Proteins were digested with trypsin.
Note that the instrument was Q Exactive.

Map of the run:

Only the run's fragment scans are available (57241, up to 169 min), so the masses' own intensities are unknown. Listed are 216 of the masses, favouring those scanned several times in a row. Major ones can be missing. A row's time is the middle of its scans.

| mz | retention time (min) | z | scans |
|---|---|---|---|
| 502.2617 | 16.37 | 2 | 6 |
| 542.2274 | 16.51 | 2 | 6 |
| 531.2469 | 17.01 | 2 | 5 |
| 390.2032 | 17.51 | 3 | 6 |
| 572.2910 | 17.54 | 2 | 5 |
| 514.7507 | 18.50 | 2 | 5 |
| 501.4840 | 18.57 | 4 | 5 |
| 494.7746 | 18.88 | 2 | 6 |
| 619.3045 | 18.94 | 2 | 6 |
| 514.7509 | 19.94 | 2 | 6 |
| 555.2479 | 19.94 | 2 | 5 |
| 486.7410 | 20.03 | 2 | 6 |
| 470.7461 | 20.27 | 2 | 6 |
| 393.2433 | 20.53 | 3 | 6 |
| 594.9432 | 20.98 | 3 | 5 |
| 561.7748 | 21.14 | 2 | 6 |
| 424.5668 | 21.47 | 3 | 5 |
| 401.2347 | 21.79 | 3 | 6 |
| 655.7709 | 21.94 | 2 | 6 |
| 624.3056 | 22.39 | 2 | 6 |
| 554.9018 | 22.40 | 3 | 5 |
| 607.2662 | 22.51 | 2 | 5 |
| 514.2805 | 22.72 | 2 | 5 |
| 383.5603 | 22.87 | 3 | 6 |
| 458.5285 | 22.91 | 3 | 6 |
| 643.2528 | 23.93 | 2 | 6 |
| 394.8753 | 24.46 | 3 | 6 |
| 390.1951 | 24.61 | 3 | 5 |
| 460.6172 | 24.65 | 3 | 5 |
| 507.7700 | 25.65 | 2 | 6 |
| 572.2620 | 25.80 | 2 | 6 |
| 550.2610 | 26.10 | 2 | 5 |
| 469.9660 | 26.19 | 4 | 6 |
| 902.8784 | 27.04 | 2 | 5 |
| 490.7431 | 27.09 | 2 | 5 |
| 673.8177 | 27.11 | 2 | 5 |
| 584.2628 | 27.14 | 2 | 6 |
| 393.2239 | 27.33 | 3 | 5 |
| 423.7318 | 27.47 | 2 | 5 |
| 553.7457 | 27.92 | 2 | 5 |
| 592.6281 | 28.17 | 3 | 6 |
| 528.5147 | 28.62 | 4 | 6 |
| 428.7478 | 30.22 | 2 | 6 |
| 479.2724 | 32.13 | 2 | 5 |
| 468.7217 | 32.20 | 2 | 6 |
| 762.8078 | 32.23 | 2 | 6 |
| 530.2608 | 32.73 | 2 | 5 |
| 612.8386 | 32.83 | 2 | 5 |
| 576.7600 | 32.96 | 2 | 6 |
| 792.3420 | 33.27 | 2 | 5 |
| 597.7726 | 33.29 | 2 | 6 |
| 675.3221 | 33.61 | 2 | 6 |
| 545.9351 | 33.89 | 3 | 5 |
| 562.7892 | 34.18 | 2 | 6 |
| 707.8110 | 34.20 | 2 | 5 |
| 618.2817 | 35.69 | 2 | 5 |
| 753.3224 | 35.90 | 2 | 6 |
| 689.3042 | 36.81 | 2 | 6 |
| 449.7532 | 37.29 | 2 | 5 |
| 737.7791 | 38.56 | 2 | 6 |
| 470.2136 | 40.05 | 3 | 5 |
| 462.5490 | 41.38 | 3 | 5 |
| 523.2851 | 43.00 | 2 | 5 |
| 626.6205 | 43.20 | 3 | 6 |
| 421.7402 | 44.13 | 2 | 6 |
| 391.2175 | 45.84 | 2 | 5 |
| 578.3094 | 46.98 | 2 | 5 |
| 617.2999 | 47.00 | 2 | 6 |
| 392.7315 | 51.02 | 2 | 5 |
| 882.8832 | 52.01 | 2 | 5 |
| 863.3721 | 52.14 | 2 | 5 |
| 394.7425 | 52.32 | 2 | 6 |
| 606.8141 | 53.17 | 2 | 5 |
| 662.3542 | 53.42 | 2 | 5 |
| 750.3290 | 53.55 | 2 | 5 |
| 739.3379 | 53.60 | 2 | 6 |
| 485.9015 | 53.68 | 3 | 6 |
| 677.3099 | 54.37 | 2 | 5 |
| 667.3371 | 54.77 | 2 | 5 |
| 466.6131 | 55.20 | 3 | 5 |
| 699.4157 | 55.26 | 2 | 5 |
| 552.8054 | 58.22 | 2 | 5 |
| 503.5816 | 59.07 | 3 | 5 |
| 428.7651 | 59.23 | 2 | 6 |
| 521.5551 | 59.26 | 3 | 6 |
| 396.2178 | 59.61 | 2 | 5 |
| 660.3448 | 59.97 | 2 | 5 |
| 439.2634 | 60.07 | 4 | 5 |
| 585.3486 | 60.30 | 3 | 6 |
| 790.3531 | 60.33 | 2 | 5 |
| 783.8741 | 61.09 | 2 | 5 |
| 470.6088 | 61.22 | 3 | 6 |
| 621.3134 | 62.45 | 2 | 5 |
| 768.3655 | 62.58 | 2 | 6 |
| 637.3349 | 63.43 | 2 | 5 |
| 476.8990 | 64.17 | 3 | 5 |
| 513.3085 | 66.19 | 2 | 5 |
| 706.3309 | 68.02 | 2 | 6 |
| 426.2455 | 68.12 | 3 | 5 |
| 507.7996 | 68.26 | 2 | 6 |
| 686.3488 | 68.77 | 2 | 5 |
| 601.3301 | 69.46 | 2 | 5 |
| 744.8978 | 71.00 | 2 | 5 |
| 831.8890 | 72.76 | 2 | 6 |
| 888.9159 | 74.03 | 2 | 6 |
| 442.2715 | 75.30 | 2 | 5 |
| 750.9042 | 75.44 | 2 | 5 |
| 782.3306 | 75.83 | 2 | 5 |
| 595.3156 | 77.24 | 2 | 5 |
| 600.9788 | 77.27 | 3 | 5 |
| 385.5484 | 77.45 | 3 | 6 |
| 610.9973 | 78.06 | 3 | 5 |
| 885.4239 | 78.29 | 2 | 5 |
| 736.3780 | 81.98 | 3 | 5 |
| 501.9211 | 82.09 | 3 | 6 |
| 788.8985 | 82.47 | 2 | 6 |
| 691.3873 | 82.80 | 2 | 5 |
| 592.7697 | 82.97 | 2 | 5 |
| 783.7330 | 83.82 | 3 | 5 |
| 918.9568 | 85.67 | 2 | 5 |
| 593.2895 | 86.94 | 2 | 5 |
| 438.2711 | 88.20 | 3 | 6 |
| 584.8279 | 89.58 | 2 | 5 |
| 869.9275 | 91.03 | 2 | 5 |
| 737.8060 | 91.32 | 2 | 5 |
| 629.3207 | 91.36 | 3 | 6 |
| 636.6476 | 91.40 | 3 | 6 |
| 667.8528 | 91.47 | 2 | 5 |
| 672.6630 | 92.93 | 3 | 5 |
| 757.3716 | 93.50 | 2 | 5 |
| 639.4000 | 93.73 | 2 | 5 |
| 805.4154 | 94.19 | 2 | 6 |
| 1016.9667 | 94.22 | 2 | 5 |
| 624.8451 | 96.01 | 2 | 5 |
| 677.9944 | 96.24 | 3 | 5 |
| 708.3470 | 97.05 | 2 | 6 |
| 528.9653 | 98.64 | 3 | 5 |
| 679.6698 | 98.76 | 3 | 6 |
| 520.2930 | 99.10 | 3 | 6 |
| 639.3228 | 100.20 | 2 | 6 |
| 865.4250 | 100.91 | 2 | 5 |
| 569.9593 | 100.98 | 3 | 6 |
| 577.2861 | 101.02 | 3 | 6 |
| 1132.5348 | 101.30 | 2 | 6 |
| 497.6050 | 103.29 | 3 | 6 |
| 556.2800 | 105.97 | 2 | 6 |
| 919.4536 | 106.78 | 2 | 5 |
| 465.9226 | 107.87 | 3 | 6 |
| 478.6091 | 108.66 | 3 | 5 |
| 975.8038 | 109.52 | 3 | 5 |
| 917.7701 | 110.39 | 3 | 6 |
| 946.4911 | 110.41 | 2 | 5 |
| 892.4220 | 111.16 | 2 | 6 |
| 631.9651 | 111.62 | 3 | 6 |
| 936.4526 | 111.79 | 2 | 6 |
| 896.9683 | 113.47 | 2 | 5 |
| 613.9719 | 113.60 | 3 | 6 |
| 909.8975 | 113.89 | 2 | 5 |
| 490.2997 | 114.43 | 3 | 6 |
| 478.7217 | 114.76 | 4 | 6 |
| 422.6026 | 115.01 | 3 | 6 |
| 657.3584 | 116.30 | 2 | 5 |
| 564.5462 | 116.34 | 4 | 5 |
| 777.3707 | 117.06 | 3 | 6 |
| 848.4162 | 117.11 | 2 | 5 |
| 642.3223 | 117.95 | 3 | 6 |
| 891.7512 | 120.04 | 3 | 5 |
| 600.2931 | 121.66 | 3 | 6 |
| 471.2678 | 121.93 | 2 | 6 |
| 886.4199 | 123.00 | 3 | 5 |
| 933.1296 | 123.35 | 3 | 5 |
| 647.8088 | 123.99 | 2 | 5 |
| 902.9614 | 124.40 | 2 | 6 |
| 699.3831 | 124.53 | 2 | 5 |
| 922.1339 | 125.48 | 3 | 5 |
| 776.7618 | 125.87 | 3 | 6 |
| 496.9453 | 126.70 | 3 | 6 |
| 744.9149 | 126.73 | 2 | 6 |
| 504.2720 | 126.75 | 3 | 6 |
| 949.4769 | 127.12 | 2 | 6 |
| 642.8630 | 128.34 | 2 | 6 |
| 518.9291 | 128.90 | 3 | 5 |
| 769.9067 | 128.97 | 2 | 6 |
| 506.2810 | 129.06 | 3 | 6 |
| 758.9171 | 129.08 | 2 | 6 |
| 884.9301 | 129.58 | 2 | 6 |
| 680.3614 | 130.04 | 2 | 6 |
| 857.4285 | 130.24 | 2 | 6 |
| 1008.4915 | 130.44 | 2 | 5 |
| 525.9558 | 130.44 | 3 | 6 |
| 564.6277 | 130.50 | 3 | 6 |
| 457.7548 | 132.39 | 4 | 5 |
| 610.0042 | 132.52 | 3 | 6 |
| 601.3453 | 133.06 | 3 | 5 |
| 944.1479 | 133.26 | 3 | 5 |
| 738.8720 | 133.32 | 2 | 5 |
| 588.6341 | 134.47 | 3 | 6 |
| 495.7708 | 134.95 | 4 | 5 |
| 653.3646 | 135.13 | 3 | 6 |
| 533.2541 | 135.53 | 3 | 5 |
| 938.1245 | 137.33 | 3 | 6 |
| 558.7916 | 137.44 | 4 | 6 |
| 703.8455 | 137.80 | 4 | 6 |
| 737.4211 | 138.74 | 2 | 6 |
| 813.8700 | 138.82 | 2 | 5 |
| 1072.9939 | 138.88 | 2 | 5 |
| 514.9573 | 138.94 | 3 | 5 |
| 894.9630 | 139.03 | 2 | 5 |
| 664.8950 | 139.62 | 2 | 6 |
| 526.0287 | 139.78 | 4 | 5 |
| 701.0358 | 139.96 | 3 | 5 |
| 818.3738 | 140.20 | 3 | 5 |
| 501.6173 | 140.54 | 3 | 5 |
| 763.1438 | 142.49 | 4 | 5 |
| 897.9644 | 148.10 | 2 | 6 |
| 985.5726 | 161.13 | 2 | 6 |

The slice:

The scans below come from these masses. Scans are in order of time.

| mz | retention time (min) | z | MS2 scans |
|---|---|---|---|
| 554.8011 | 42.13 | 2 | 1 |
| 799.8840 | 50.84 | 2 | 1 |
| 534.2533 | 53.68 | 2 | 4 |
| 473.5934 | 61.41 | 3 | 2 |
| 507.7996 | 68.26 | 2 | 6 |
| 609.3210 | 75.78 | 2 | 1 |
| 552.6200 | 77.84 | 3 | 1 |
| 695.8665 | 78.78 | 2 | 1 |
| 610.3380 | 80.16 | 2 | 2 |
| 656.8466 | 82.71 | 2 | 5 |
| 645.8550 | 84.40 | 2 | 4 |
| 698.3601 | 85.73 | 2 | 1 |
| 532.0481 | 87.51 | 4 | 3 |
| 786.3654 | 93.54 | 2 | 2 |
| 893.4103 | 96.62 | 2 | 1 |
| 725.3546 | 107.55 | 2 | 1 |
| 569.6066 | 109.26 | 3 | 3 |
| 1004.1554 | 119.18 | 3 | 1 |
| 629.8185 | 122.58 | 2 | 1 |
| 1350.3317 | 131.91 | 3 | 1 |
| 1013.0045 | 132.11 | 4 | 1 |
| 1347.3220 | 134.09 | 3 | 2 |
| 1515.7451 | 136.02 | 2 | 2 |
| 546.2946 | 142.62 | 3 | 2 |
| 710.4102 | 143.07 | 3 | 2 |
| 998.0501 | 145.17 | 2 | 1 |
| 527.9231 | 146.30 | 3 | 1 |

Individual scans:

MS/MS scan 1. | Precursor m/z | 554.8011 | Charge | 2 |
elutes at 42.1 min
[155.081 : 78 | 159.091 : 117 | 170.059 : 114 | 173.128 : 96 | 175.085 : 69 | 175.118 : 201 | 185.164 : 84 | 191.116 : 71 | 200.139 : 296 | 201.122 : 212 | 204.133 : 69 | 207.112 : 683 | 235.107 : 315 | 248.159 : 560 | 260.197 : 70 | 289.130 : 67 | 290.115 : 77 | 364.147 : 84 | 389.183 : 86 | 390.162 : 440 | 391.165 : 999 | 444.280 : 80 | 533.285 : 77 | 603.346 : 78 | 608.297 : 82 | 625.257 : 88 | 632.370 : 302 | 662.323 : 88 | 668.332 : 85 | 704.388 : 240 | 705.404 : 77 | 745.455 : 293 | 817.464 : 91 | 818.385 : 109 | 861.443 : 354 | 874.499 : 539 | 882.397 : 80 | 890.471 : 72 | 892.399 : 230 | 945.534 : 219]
Putative peptide: YAEIVRD(me)TK
Assignment confidence: 0.60
Also possible: YAEIVR(me)DTK (prob. 0.30)
The doubt is over which residue is modified.
Ion assignments (best match): 207.112 = a2, 235.107 = b2, 248.159 = y2, 364.147 = b3, 632.370 = y5, 745.455 = y6, 861.443 = b7, 874.499 = y7, 945.534 = y8

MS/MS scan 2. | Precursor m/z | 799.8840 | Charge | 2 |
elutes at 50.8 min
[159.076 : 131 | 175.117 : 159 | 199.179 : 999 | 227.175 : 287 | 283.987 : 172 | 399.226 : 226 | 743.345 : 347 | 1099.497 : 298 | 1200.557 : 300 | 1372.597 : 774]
Putative peptide: LLGDTAEVSTGSGQNK + a sodium ion in place of a proton (+21.982 Da) (site open)
Assignment confidence: 0.40
Ion assignments: 159.076 = int(TG), 199.179 = a2, 227.175 = b2, 399.226 = b4, 743.345 = y15²⁺, 1099.497 = y11, 1200.557 = y12, 1372.597 = y14

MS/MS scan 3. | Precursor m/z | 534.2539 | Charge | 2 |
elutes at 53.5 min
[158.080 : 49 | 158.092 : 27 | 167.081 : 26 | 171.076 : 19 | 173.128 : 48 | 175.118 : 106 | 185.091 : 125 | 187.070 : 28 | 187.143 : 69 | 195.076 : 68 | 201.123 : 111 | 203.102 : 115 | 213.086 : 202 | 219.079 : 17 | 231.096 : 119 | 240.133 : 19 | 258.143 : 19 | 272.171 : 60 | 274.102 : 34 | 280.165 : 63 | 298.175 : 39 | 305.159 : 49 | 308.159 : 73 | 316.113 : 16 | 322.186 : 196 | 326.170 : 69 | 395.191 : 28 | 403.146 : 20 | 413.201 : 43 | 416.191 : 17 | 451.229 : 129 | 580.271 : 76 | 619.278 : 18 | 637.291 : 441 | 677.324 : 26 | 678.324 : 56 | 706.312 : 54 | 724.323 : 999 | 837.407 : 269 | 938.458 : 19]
Putative peptide: ETISGEEFR
Assignment confidence: 0.99
Ion assignments: 158.092 = y1-NH3, 173.128 = int(IS-CO), 175.118 = y1, 187.070 = int(GE), 201.123 = int(IS), 203.102 = a2, 213.086 = b2-H2O, 231.096 = b2, 240.133 = int(ISG-H2O), 258.143 = int(ISG), 274.102 = int(SGE), 305.159 = y2-NH3, 316.113 = int(GEE), 322.186 = y2, 326.170 = b3-H2O, 403.146 = int(SGEE), 413.201 = b4-H2O, 451.229 = y3, 580.271 = y4, 619.278 = y5-H2O, 637.291 = y5, 706.312 = y6-H2O, 724.323 = y6, 837.407 = y7, 938.458 = y8

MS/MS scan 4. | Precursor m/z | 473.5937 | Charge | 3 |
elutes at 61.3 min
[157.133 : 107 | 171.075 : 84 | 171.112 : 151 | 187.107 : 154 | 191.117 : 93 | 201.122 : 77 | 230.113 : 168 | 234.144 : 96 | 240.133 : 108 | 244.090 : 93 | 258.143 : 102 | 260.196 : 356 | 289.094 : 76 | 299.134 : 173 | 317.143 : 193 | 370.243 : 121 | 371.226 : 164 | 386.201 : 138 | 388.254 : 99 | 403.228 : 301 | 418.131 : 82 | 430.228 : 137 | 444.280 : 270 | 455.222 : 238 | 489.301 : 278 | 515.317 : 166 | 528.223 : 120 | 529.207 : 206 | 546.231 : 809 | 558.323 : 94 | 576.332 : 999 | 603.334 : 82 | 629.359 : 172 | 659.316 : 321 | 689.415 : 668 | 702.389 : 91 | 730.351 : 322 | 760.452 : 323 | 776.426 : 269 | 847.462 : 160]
Putative peptide: KEQC(cam)LALSTQLK
Assignment confidence: 0.99
Ion assignments: 201.122 = int(LS), 230.113 = int(TQ), 240.133 = b2-H2O, 258.143 = b2, 260.196 = y2, 289.094 = int(QC(cam)), 299.134 = int(STQ-H2O), 317.143 = int(STQ), 370.243 = y3-H2O, 371.226 = y3-NH3, 386.201 = b3, 388.254 = y3, 430.228 = int(LSTQ), 489.301 = y4, 528.223 = b4-H2O, 529.207 = b4-NH3, 546.231 = b4, 558.323 = y5-H2O, 576.332 = y5, 659.316 = b5, 689.415 = y6, 730.351 = b6, 760.452 = y7

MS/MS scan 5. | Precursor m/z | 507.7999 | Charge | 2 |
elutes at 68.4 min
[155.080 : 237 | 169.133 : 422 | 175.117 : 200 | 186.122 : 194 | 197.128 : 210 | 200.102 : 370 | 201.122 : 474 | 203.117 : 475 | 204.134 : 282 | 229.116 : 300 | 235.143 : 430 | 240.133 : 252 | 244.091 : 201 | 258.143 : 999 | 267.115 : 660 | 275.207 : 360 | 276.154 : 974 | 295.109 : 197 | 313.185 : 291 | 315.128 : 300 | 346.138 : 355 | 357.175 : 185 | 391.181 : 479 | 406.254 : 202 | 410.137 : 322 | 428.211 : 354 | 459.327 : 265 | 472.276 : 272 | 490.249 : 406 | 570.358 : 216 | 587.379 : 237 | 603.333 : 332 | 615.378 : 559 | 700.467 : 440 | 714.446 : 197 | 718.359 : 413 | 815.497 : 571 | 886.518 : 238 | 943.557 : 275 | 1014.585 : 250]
Putative peptide: AGADLQALKK
Assignment confidence: 0.99
Ion assignments: 200.102 = b3, 244.091 = int(GAD), 275.207 = y2, 313.185 = int(LQA), 315.128 = b4, 357.175 = int(DLQ), 428.211 = b5, 459.327 = y4, 472.276 = y9²⁺, 570.358 = y5-NH3, 587.379 = y5, 700.467 = y6, 815.497 = y7, 943.557 = y9, 1014.585 = prec

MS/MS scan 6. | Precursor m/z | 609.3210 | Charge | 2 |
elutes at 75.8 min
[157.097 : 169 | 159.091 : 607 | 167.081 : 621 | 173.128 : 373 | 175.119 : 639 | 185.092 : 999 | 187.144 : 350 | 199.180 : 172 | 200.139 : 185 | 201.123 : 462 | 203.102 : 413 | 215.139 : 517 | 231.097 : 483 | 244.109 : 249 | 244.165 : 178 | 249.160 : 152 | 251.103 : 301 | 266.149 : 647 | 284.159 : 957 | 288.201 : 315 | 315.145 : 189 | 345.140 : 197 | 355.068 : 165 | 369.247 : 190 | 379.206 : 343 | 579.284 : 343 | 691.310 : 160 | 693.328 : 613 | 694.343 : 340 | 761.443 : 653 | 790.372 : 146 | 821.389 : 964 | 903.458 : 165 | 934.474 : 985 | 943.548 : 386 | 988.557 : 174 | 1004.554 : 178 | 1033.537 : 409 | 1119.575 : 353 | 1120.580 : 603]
Putative peptide: PSVIQNAEGFR
Assignment confidence: 0.90
Ion assignments: 157.097 = a2, 167.081 = b2-H2O, 175.119 = y1, 185.092 = b2, 266.149 = b3-H2O, 284.159 = b3, 379.206 = y3, 579.284 = y5, 693.328 = y6, 821.389 = y7, 934.474 = y8, 1033.537 = y9, 1120.580 = y10

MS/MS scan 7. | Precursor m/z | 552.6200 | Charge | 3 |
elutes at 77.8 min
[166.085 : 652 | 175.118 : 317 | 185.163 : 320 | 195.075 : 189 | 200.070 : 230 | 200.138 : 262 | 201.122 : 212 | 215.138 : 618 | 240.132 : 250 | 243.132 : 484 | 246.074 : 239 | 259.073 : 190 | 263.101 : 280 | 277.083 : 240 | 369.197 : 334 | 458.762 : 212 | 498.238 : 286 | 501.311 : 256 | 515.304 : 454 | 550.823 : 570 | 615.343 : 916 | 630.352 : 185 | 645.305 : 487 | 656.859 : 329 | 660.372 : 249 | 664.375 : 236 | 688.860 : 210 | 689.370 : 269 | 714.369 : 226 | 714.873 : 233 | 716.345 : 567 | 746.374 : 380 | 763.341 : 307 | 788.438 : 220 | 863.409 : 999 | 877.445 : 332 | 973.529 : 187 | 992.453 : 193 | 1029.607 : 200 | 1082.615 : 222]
Putative peptide: KQFE(me)K(me)VQLAEM(ox)NF
Assignment confidence: 0.70
Also possible: K(me)QFE(me)KVQLAEM(ox)NF (prob. 0.05); K(me)QFEK(me)VQLAEM(ox)NF (prob. 0.05)
The doubt is over which residue is modified.
Ion assignments (best match): 166.085 = y1, 240.132 = b2-NH3, 263.101 = y2-NH3, 458.762 = b7²⁺, 515.304 = b8²⁺, 550.823 = b9²⁺, 615.343 = b10²⁺, 688.860 = b11²⁺, 1029.607 = b8

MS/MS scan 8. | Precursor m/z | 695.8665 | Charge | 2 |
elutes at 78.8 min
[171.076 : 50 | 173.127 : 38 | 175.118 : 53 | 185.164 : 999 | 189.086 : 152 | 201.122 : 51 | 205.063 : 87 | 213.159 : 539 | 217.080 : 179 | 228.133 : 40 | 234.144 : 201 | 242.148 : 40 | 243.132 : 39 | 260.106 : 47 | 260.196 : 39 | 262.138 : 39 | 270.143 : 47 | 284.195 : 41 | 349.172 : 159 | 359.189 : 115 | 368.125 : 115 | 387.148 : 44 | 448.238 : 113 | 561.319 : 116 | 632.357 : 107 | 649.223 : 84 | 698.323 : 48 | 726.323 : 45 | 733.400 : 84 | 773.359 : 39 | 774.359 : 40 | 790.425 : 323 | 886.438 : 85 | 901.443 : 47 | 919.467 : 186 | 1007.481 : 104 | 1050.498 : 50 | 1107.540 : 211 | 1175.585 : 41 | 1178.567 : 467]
Putative peptide: VIAGMEGTALVDSK
Assignment confidence: 0.99
Ion assignments: 185.164 = a2, 213.159 = b2, 234.144 = y2, 242.148 = int(IAG), 260.106 = int(AGM), 284.195 = b3, 349.172 = y3, 448.238 = y4, 561.319 = y5, 632.357 = y6, 733.400 = y7, 790.425 = y8, 901.443 = y9-H2O, 919.467 = y9, 1050.498 = y10, 1107.540 = y11, 1178.567 = y12

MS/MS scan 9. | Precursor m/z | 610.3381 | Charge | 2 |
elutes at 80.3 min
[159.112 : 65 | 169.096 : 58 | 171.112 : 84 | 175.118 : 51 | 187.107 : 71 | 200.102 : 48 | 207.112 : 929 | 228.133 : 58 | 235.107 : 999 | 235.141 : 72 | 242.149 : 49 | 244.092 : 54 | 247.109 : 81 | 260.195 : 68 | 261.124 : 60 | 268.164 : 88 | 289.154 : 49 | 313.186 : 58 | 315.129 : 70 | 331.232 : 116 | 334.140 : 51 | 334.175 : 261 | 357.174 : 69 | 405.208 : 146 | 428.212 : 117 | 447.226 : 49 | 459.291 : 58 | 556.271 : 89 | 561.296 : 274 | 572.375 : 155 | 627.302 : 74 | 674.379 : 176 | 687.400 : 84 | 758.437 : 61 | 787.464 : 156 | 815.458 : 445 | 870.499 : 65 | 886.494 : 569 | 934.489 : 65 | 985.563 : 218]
Putative peptide: AYVAGADLQALK
Assignment confidence: 0.99
Ion assignments: 171.112 = int(VA), 200.102 = int(QA), 207.112 = a2, 228.133 = int(VAG), 235.107 = b2, 242.149 = int(LQ), 244.092 = int(GAD), 260.195 = y2, 313.186 = int(LQA), 315.129 = int(AGAD), 331.232 = y3, 334.175 = b3, 357.174 = int(DLQ), 405.208 = b4, 428.212 = int(ADLQ), 459.291 = y4, 572.375 = y5, 687.400 = y6, 758.437 = y7, 815.458 = y8, 886.494 = y9, 985.563 = y10

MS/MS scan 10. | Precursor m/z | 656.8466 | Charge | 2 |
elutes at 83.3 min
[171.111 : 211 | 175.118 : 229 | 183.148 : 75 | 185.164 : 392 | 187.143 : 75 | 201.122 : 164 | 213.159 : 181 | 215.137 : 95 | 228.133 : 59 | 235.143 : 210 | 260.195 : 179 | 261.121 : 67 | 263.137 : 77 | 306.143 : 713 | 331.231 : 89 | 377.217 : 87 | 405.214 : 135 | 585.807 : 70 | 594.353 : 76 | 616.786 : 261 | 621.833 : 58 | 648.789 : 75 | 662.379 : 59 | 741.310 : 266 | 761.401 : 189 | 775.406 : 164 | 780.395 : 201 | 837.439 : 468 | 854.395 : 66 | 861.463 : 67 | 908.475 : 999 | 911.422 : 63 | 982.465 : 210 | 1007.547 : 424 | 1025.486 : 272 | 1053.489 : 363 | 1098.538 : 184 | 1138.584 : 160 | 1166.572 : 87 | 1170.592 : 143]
Against scan 9, the neutral mass is about 93.02 Da heavier. Recurring here: that scan's y2 and y3. Moved by the same mass: scan 9's y8 to 908.475 (y9 here).
Putative peptide: AAYVAGADLQALK, carrying a sodium ion in place of a proton (+21.982 Da) at an undetermined site
Assignment confidence: 0.90
Ion assignments: 171.111 = int(VA), 228.133 = int(VAG), 235.143 = int(YV-CO), 260.195 = y2, 263.137 = int(YV), 306.143 = b3, 331.231 = y3, 377.217 = a4, 405.214 = b4, 585.807 = y11²⁺, 741.310 = b8, 837.439 = y8, 854.395 = b9, 908.475 = y9, 1007.547 = y10, 1053.489 = b11, 1138.584 = a12, 1166.572 = b12

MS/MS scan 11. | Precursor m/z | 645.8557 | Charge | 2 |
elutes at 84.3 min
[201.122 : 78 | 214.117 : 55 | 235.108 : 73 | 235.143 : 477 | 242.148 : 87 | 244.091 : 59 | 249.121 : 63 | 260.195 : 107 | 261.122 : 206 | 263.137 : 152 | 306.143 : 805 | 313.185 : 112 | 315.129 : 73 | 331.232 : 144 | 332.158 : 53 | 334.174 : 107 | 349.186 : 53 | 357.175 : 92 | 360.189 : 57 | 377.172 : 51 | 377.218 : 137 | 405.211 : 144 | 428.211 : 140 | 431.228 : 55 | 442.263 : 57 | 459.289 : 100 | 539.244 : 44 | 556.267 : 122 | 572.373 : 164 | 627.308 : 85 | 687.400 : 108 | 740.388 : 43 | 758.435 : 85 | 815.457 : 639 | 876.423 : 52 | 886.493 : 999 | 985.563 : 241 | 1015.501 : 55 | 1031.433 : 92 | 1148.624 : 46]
Compared with scan 10, this peptide measures about 21.98 Da lighter. Shared peaks include scan 10's b3, b4, y2 and y3. Shifted by that mass: that scan's y8 to 815.457, y9 to 886.493, y10 to 985.563.
Putative peptide: AAYVAGADLQALK
Assignment confidence: 0.99
Ion assignments: 235.108 = int(AY), 235.143 = int(YV-CO), 242.148 = int(LQ), 244.091 = int(GAD), 260.195 = y2, 263.137 = int(YV), 306.143 = b3, 313.185 = int(LQA), 315.129 = int(AGAD), 331.232 = y3, 334.174 = int(AYV), 357.175 = int(DLQ), 377.218 = a4, 405.211 = b4, 428.211 = int(ADLQ), 442.263 = y4-NH3, 459.289 = y4, 572.373 = y5, 687.400 = y6, 758.435 = y7, 815.457 = y8, 886.493 = y9, 985.563 = y10, 1148.624 = y11

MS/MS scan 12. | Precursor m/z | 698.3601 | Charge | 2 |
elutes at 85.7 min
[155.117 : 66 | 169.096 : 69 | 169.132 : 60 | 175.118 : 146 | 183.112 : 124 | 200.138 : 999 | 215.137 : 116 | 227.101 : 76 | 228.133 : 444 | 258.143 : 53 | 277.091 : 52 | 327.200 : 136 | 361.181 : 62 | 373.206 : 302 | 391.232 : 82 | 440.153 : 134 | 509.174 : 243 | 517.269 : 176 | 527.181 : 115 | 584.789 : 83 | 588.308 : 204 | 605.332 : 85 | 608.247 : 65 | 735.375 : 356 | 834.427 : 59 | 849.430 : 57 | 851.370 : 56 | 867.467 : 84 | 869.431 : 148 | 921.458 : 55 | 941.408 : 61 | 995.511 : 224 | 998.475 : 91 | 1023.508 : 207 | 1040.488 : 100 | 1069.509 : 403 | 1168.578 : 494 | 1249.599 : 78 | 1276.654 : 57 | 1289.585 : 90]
Putative peptide: unassigned

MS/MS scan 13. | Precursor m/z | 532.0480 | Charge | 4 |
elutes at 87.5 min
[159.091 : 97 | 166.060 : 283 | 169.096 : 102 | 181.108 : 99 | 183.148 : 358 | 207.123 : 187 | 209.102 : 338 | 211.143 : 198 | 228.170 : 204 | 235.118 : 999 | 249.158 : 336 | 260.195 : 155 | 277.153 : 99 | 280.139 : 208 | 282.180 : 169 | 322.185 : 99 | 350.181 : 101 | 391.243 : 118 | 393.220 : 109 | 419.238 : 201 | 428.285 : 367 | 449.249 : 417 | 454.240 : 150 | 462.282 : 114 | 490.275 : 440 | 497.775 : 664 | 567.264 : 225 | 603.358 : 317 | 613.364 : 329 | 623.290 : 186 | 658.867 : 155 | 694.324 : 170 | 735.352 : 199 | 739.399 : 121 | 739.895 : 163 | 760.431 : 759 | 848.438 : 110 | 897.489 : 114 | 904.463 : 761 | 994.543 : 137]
Putative peptide: VKPIAHAIWDPHFGQPAIK
Assignment confidence: 0.90
Ion assignments: 159.091 = immonium W, 211.143 = b2-NH3, 228.170 = b2, 260.195 = y2, 280.139 = int(AHA), 282.180 = int(PIA), 322.185 = int(IAH), 393.220 = int(IAHA), 419.238 = int(PIAH), 428.285 = y4, 449.249 = y8²⁺, 490.275 = int(PIAHA), 497.775 = y9²⁺, 567.264 = int(PHFGQ), 603.358 = int(PIAHAI), 613.364 = y6, 760.431 = y7, 897.489 = y8, 994.543 = y9

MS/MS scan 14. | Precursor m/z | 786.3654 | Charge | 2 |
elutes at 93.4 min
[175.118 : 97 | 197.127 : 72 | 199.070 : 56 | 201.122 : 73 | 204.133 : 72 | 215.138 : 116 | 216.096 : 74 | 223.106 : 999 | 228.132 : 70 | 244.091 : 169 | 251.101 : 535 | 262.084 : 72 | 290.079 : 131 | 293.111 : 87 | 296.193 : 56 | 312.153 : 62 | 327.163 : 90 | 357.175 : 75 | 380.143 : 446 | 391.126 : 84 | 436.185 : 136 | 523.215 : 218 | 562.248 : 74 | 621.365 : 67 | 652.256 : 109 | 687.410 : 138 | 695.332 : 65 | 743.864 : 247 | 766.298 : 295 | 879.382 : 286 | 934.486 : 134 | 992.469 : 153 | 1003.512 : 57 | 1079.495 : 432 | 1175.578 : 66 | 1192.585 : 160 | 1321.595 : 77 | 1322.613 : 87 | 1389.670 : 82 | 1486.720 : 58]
Putative peptide: SYEISLLNESC(cam)EK
Assignment confidence: 0.99
Ion assignments: 201.122 = int(IS), 216.096 = int(NE-CO), 223.106 = a2, 228.132 = int(LN), 244.091 = int(NE), 251.101 = b2, 262.084 = int(C(cam)E-CO), 290.079 = int(C(cam)E), 293.111 = int(YE), 357.175 = int(LNE), 380.143 = b3, 436.185 = y3, 523.215 = y4, 562.248 = b5-H2O, 652.256 = y5, 766.298 = y6, 879.382 = y7, 992.469 = y8, 1079.495 = y9, 1192.585 = y10

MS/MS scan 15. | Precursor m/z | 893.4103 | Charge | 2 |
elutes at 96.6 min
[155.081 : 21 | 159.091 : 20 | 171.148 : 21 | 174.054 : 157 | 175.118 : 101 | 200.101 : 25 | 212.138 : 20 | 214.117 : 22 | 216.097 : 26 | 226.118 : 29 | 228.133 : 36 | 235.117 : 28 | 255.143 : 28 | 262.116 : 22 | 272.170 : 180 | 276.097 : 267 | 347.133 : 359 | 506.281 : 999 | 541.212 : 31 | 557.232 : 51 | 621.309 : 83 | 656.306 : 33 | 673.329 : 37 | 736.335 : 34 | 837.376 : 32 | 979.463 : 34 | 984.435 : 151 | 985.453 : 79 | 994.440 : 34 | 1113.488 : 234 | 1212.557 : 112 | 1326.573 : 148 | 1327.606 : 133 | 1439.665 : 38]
Putative peptide: GW(diox)ALNVEFTDDPHPR
Assignment confidence: 0.90
Ion assignments: 159.091 = immonium W, 175.118 = y1, 214.117 = int(NV), 228.133 = int(LN), 235.117 = int(PH), 255.143 = y2-NH3, 272.170 = y2, 276.097 = b2, 347.133 = b3, 506.281 = y4, 557.232 = b5-NH3, 621.309 = y5, 656.306 = b6-NH3, 673.329 = b6, 736.335 = y6, 837.376 = y7, 1113.488 = y9, 1212.557 = y10

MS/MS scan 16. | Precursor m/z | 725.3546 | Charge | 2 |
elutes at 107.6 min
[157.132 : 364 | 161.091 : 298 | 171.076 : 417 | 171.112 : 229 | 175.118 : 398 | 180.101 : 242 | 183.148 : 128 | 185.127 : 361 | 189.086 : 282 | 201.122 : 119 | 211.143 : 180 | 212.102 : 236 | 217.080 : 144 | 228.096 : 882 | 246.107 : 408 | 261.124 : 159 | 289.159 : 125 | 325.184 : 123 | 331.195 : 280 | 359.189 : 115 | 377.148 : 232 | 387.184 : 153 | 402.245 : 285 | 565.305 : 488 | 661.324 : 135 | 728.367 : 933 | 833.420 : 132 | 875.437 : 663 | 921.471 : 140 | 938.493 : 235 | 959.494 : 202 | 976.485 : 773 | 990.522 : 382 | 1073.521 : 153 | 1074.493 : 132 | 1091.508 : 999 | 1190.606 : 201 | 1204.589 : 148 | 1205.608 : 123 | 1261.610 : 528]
Putative peptide: STGLDTFYYLNR
Assignment confidence: 0.99
Ion assignments: 161.091 = a2, 171.076 = b2-H2O, 171.112 = int(GL), 175.118 = y1, 189.086 = b2, 217.080 = int(DT), 228.096 = b3-H2O, 246.107 = b3, 289.159 = y2, 331.195 = a4, 359.189 = b4, 387.184 = int(TGLD), 402.245 = y3, 565.305 = y4, 728.367 = y5, 875.437 = y6, 976.485 = y7, 1074.493 = y8-NH3, 1091.508 = y8, 1204.589 = y9, 1261.610 = y10

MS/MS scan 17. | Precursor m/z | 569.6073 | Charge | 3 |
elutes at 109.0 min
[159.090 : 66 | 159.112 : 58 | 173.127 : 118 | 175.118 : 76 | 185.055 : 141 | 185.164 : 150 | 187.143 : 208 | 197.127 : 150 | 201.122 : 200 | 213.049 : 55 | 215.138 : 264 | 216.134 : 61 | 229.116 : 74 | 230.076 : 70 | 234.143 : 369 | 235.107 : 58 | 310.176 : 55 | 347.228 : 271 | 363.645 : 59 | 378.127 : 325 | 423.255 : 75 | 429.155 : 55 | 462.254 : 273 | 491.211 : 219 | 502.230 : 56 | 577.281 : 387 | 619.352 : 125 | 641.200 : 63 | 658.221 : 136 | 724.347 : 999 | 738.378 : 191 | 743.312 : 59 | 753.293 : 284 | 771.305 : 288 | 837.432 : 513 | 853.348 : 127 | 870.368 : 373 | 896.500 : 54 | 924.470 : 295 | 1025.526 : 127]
Putative peptide: DNGM(ox)H(ox)ALVIFDDLSK
Assignment confidence: 0.70
Ion assignments: 173.127 = int(LS-CO), 201.122 = int(LS), 213.049 = b2-NH3, 216.134 = y2-H2O, 229.116 = int(DL), 230.076 = b2, 234.143 = y2, 347.228 = y3, 378.127 = int(FDD), 429.155 = int(GM(ox)H(ox)A), 462.254 = y4, 491.211 = int(IFDD), 577.281 = y5, 641.200 = b6-NH3, 658.221 = b6, 724.347 = y6, 743.312 = a7, 753.293 = b7-H2O, 771.305 = b7, 837.432 = y7, 853.348 = b8-NH3, 870.368 = b8

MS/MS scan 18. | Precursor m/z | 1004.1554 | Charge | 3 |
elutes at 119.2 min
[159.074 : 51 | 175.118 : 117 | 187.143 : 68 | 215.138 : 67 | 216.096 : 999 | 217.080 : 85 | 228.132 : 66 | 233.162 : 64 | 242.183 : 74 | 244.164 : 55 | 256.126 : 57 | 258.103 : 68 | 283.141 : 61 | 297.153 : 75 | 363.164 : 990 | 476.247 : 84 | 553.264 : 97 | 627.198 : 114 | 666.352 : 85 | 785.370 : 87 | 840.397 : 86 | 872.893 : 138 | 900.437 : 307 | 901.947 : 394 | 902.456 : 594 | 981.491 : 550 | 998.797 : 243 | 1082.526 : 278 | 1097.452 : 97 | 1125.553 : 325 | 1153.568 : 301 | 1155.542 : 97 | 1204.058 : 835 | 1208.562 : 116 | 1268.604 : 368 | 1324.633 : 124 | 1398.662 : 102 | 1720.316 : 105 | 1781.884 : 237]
Putative peptide: not identified

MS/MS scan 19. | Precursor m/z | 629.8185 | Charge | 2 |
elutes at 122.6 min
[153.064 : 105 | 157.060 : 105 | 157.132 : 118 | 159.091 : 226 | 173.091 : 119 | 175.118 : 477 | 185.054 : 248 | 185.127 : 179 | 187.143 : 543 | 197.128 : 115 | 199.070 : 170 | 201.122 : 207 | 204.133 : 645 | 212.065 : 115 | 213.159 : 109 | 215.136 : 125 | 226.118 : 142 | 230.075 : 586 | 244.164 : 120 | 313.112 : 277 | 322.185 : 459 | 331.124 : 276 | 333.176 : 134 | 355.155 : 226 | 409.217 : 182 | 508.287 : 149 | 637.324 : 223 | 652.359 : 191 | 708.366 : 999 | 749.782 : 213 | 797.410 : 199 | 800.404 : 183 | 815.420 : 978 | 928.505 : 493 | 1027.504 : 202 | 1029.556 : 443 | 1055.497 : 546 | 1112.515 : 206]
Putative peptide: DNTLYALIEGK + a sodium ion in place of a proton (+21.982 Da) (site open)
Assignment confidence: 0.90
Ion assignments: 157.132 = int(AL-CO), 185.127 = int(AL), 187.143 = int(TL-CO), 197.128 = int(TL-H2O), 204.133 = y2, 212.065 = b2-H2O, 215.136 = int(TL), 230.075 = b2, 313.112 = b3-H2O, 331.124 = b3, 355.155 = y3, 652.359 = y6, 797.410 = y7-H2O, 815.420 = y7, 928.505 = y8, 1027.504 = a9, 1029.556 = y9, 1055.497 = b9, 1112.515 = b10

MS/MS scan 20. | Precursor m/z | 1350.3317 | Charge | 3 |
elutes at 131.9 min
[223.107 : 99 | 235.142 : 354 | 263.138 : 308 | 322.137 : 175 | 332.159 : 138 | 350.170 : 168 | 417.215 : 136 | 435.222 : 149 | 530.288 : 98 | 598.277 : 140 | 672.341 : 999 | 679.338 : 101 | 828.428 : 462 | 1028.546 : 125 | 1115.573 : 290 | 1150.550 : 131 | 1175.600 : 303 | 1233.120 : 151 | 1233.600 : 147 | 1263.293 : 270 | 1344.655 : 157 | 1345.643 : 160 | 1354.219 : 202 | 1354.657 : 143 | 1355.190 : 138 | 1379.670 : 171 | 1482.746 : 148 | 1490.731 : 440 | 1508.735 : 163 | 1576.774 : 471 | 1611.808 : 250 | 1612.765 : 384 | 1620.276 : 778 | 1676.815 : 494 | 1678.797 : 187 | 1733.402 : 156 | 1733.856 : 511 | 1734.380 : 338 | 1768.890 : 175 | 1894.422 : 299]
Putative peptide: YVSYALLSGDSSVLEDRC(cam)LNGLKETYSSLGVPASGNAR
Assignment confidence: 0.90
Ion assignments: 235.142 = a2, 263.138 = b2, 322.137 = int(SYA), 332.159 = b3-H2O, 350.170 = b3, 417.215 = y4, 435.222 = int(SYAL), 672.341 = y7, 679.338 = b6-H2O, 828.428 = y9, 1028.546 = y11, 1115.573 = y12, 1150.550 = b21²⁺, 1175.600 = y22²⁺, 1233.120 = y23²⁺, 1344.655 = prec-NH3³⁺, 1345.643 = y25-NH3²⁺, 1379.670 = y14, 1490.731 = y28²⁺, 1508.735 = y15, 1576.774 = y30²⁺, 1620.276 = y31²⁺, 1676.815 = y32²⁺, 1768.890 = y34²⁺

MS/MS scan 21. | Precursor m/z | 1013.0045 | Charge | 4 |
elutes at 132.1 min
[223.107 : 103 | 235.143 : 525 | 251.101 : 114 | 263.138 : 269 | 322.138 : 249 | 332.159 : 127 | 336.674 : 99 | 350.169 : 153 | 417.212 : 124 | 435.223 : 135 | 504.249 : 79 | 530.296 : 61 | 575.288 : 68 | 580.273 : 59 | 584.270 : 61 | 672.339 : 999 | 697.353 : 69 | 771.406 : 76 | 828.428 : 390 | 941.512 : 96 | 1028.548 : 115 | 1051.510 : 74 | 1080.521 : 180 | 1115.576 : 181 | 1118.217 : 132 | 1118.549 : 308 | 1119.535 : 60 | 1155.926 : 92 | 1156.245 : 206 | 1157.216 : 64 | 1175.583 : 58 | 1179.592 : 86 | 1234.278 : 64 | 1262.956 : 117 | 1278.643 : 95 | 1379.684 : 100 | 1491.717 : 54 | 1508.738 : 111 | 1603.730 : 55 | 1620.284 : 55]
Same neutral mass as scan 20, at another charge and at about the same time. The peaks in common include that scan's b3, y7, y9, y11, y12, y14, y15 and y31²⁺.
Putative peptide: YVSYALLSGDSSVLEDRC(cam)LNGLKETYSSLGVPASGNAR
Assignment confidence: 0.99
Ion assignments: 223.107 = int(SY-CO), 235.143 = a2, 251.101 = int(SY), 263.138 = b2, 322.138 = int(SYA), 332.159 = b3-H2O, 336.674 = y7²⁺, 350.169 = b3, 435.223 = int(SYAL), 504.249 = y5, 575.288 = y6, 584.270 = b5, 672.339 = y7, 697.353 = b6, 771.406 = y8, 828.428 = y9, 941.512 = y10, 1028.548 = y11, 1051.510 = y30³⁺, 1080.521 = y31³⁺, 1115.576 = y12, 1118.217 = y32³⁺, 1118.549 = y32³⁺ iso1, 1179.592 = y34³⁺, 1262.956 = y36³⁺, 1278.643 = y13, 1379.684 = y14, 1508.738 = y15, 1620.284 = y31²⁺

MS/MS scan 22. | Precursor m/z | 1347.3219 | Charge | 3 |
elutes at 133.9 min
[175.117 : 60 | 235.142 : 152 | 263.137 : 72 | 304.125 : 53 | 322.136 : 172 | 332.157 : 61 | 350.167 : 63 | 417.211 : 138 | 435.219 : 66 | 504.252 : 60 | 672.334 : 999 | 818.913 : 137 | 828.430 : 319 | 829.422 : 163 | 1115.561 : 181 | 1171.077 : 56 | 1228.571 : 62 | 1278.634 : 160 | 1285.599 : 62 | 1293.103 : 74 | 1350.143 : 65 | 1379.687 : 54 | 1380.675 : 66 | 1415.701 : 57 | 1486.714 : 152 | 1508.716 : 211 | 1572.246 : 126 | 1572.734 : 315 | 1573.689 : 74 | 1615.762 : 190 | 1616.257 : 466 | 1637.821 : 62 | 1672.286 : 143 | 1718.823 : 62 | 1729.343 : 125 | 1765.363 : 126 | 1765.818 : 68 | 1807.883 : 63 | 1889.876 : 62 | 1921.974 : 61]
Putative peptide: YVSYALLSGDSSVLEDRC(triox)LNGLKETYSSLGVPASGNAR
Assignment confidence: 0.35
Ion assignments: 175.117 = y1, 235.142 = a2, 263.137 = b2, 304.125 = int(SYA-H2O), 322.136 = int(SYA), 332.157 = b3-H2O, 350.167 = b3, 417.211 = y4, 435.219 = int(SYAL), 504.252 = y5, 672.334 = y7, 818.913 = y16²⁺, 828.430 = y9, 1115.561 = y12, 1171.077 = y22²⁺, 1228.571 = y23²⁺, 1278.634 = y13, 1293.103 = y24²⁺, 1379.687 = y14, 1508.716 = y15, 1572.246 = y30²⁺, 1572.734 = y30²⁺ iso1, 1615.762 = y31²⁺, 1616.257 = y31²⁺ iso1, 1672.286 = y32²⁺

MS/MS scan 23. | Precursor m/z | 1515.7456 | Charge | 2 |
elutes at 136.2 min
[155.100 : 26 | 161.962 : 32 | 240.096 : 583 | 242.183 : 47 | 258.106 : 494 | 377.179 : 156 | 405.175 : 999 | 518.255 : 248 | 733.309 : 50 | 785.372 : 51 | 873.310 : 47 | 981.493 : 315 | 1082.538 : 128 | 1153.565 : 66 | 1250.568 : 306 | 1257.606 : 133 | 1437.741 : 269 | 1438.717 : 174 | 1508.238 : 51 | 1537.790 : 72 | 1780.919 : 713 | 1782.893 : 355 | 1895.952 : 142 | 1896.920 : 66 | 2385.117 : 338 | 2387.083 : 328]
Putative peptide: (ac)-SQFIKPYNDDPFVGNLATPVSTSSFTR
Assignment confidence: 0.90
Ion assignments: 240.096 = b2-H2O, 242.183 = int(IK), 258.106 = b2, 377.179 = a3, 405.175 = b3, 518.255 = b4, 785.372 = y7, 981.493 = y9, 1082.538 = y10, 1153.565 = y11, 1250.568 = b10, 1437.741 = y14, 1780.919 = y17, 1895.952 = y18, 2385.117 = y22

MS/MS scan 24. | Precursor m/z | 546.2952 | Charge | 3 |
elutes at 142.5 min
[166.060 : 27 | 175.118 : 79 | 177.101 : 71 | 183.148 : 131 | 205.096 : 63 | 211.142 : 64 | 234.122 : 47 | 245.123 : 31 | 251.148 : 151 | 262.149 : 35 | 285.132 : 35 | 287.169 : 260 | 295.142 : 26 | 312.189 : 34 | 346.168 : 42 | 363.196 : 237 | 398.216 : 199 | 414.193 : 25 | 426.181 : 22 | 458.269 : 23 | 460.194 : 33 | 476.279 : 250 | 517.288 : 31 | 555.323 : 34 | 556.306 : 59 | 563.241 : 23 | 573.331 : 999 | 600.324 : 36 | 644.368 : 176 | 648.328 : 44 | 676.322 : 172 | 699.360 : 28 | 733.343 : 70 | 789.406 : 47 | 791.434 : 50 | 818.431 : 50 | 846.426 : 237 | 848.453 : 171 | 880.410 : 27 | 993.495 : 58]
Putative peptide: LHFFMLGFAPLTSR
Assignment confidence: 0.99
Ion assignments: 175.118 = y1, 177.101 = int(GF-CO), 183.148 = int(PL-CO), 205.096 = int(GF), 211.142 = int(PL), 245.123 = y2-NH3, 251.148 = b2, 262.149 = y2, 285.132 = int(HF), 287.169 = y5²⁺, 295.142 = int(FF), 312.189 = int(PLT), 346.168 = y3-NH3, 363.196 = y3, 398.216 = b3, 426.181 = int(FFM), 458.269 = y4-H2O, 476.279 = y4, 555.323 = y5-H2O, 556.306 = y5-NH3, 563.241 = int(HFFM), 573.331 = y5, 644.368 = y6, 648.328 = a5, 676.322 = b5, 789.406 = b6, 791.434 = y7, 818.431 = a7, 846.426 = b7, 848.453 = y8, 993.495 = b8

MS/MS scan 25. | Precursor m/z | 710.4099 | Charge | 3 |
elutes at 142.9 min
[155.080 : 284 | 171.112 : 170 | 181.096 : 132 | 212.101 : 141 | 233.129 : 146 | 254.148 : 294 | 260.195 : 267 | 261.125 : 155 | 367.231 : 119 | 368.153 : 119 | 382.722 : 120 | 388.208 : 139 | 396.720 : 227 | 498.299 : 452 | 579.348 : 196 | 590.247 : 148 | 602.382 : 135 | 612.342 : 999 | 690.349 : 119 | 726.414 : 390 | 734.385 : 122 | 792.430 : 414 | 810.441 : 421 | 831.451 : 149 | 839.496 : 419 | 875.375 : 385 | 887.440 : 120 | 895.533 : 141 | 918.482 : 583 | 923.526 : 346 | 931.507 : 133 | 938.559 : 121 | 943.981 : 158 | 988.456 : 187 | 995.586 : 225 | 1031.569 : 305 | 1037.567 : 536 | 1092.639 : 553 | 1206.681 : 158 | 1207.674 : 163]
Putative peptide: RIIDNPTLNPGVIFGYVLK
Assignment confidence: 0.99
Ion assignments: 155.080 = int(PG), 212.101 = int(NP), 254.148 = int(PGV), 260.195 = y2, 367.231 = int(PGVI), 396.720 = b7-H2O²⁺, 498.299 = b4, 579.348 = y5, 612.342 = b5, 726.414 = y6, 792.430 = b7-H2O, 810.441 = b7, 839.496 = y7, 895.533 = a8, 923.526 = b8, 938.559 = y8, 995.586 = y9, 1037.567 = b9, 1092.639 = y10, 1206.681 = y11, 1207.674 = y11 iso1

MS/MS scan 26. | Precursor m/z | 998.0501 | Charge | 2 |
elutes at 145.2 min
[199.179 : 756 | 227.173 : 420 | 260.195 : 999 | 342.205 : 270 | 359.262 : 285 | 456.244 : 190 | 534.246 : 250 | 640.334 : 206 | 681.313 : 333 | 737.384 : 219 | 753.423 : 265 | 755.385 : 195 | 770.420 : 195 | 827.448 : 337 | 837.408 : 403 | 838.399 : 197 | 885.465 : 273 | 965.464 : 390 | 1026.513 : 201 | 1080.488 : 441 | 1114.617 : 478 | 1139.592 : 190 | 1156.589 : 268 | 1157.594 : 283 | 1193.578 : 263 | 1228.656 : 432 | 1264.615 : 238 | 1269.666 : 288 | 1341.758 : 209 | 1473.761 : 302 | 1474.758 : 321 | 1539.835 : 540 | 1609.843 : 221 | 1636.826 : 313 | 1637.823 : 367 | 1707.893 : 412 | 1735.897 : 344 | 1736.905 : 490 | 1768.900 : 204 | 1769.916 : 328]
Putative peptide: no peptide assigned

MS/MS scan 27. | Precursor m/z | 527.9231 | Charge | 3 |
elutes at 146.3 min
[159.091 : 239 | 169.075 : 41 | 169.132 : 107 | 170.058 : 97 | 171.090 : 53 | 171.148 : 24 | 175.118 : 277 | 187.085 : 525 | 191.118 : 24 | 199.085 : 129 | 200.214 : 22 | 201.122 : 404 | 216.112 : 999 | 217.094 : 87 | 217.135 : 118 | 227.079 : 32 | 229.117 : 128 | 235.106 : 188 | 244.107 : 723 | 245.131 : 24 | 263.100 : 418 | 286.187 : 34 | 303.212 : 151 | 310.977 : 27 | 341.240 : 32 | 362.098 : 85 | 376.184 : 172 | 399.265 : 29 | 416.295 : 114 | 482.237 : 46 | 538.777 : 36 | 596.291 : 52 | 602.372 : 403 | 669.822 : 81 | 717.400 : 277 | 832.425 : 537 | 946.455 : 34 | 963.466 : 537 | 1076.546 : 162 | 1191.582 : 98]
Putative peptide: GWFDLMDDWLKR
Assignment confidence: 0.99
Ion assignments: 159.091 = immonium W, 175.118 = y1, 201.122 = int(DL-CO), 216.112 = a2, 217.135 = int(LM-CO), 229.117 = int(DL), 235.106 = int(FD-CO), 244.107 = b2, 245.131 = int(LM), 263.100 = int(FD), 286.187 = y2-NH3, 303.212 = y2, 362.098 = int(MDD), 376.184 = int(FDL), 399.265 = y3-NH3, 416.295 = y3, 482.237 = y7²⁺, 538.777 = y8²⁺, 596.291 = y9²⁺, 602.372 = y4, 669.822 = y10²⁺, 717.400 = y5, 832.425 = y6, 963.466 = y7, 1076.546 = y8, 1191.582 = y9

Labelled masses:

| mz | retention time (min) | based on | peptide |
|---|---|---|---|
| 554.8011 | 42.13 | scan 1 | YAEIVRD(me)TK (site uncertain) |
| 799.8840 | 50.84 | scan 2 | LLGDTAEVSTGSGQNK, carrying a sodium ion in place of a proton (+21.982 Da) at an undetermined site (only a guess) |
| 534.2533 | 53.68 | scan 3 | ETISGEEFR |
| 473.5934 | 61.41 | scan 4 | KEQC(cam)LALSTQLK |
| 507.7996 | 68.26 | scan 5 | AGADLQALKK |
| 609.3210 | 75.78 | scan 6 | PSVIQNAEGFR |
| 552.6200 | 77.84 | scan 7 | KQFE(me)K(me)VQLAEM(ox)NF (site uncertain) |
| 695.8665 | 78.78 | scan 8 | VIAGMEGTALVDSK |
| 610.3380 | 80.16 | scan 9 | AYVAGADLQALK |
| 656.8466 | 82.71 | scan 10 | AAYVAGADLQALK and a sodium ion in place of a proton (+21.982 Da), position not fixed by the fragments |
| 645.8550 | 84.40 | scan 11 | AAYVAGADLQALK |
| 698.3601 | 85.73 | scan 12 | no label |
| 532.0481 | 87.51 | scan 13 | VKPIAHAIWDPHFGQPAIK |
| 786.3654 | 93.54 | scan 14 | SYEISLLNESC(cam)EK |
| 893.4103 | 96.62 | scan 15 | GW(diox)ALNVEFTDDPHPR |
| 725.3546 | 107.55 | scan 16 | STGLDTFYYLNR |
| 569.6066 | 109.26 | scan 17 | DNGM(ox)H(ox)ALVIFDDLSK (uncertain) |
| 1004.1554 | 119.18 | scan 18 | no label |
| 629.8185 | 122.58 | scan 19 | DNTLYALIEGK with a sodium ion in place of a proton (+21.982 Da) (unlocalised) |
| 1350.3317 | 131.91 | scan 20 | YVSYALLSGDSSVLEDRC(cam)LNGLKETYSSLGVPASGNAR |
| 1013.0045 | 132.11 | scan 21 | YVSYALLSGDSSVLEDRC(cam)LNGLKETYSSLGVPASGNAR |
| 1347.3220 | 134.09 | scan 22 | YVSYALLSGDSSVLEDRC(triox)LNGLKETYSSLGVPASGNAR (only a guess) |
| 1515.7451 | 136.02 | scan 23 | (ac)-SQFIKPYNDDPFVGNLATPVSTSSFTR |
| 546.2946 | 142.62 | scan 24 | LHFFMLGFAPLTSR |
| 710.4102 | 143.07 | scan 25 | RIIDNPTLNPGVIFGYVLK |
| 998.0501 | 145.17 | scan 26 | no label |
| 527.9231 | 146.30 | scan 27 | GWFDLMDDWLKR |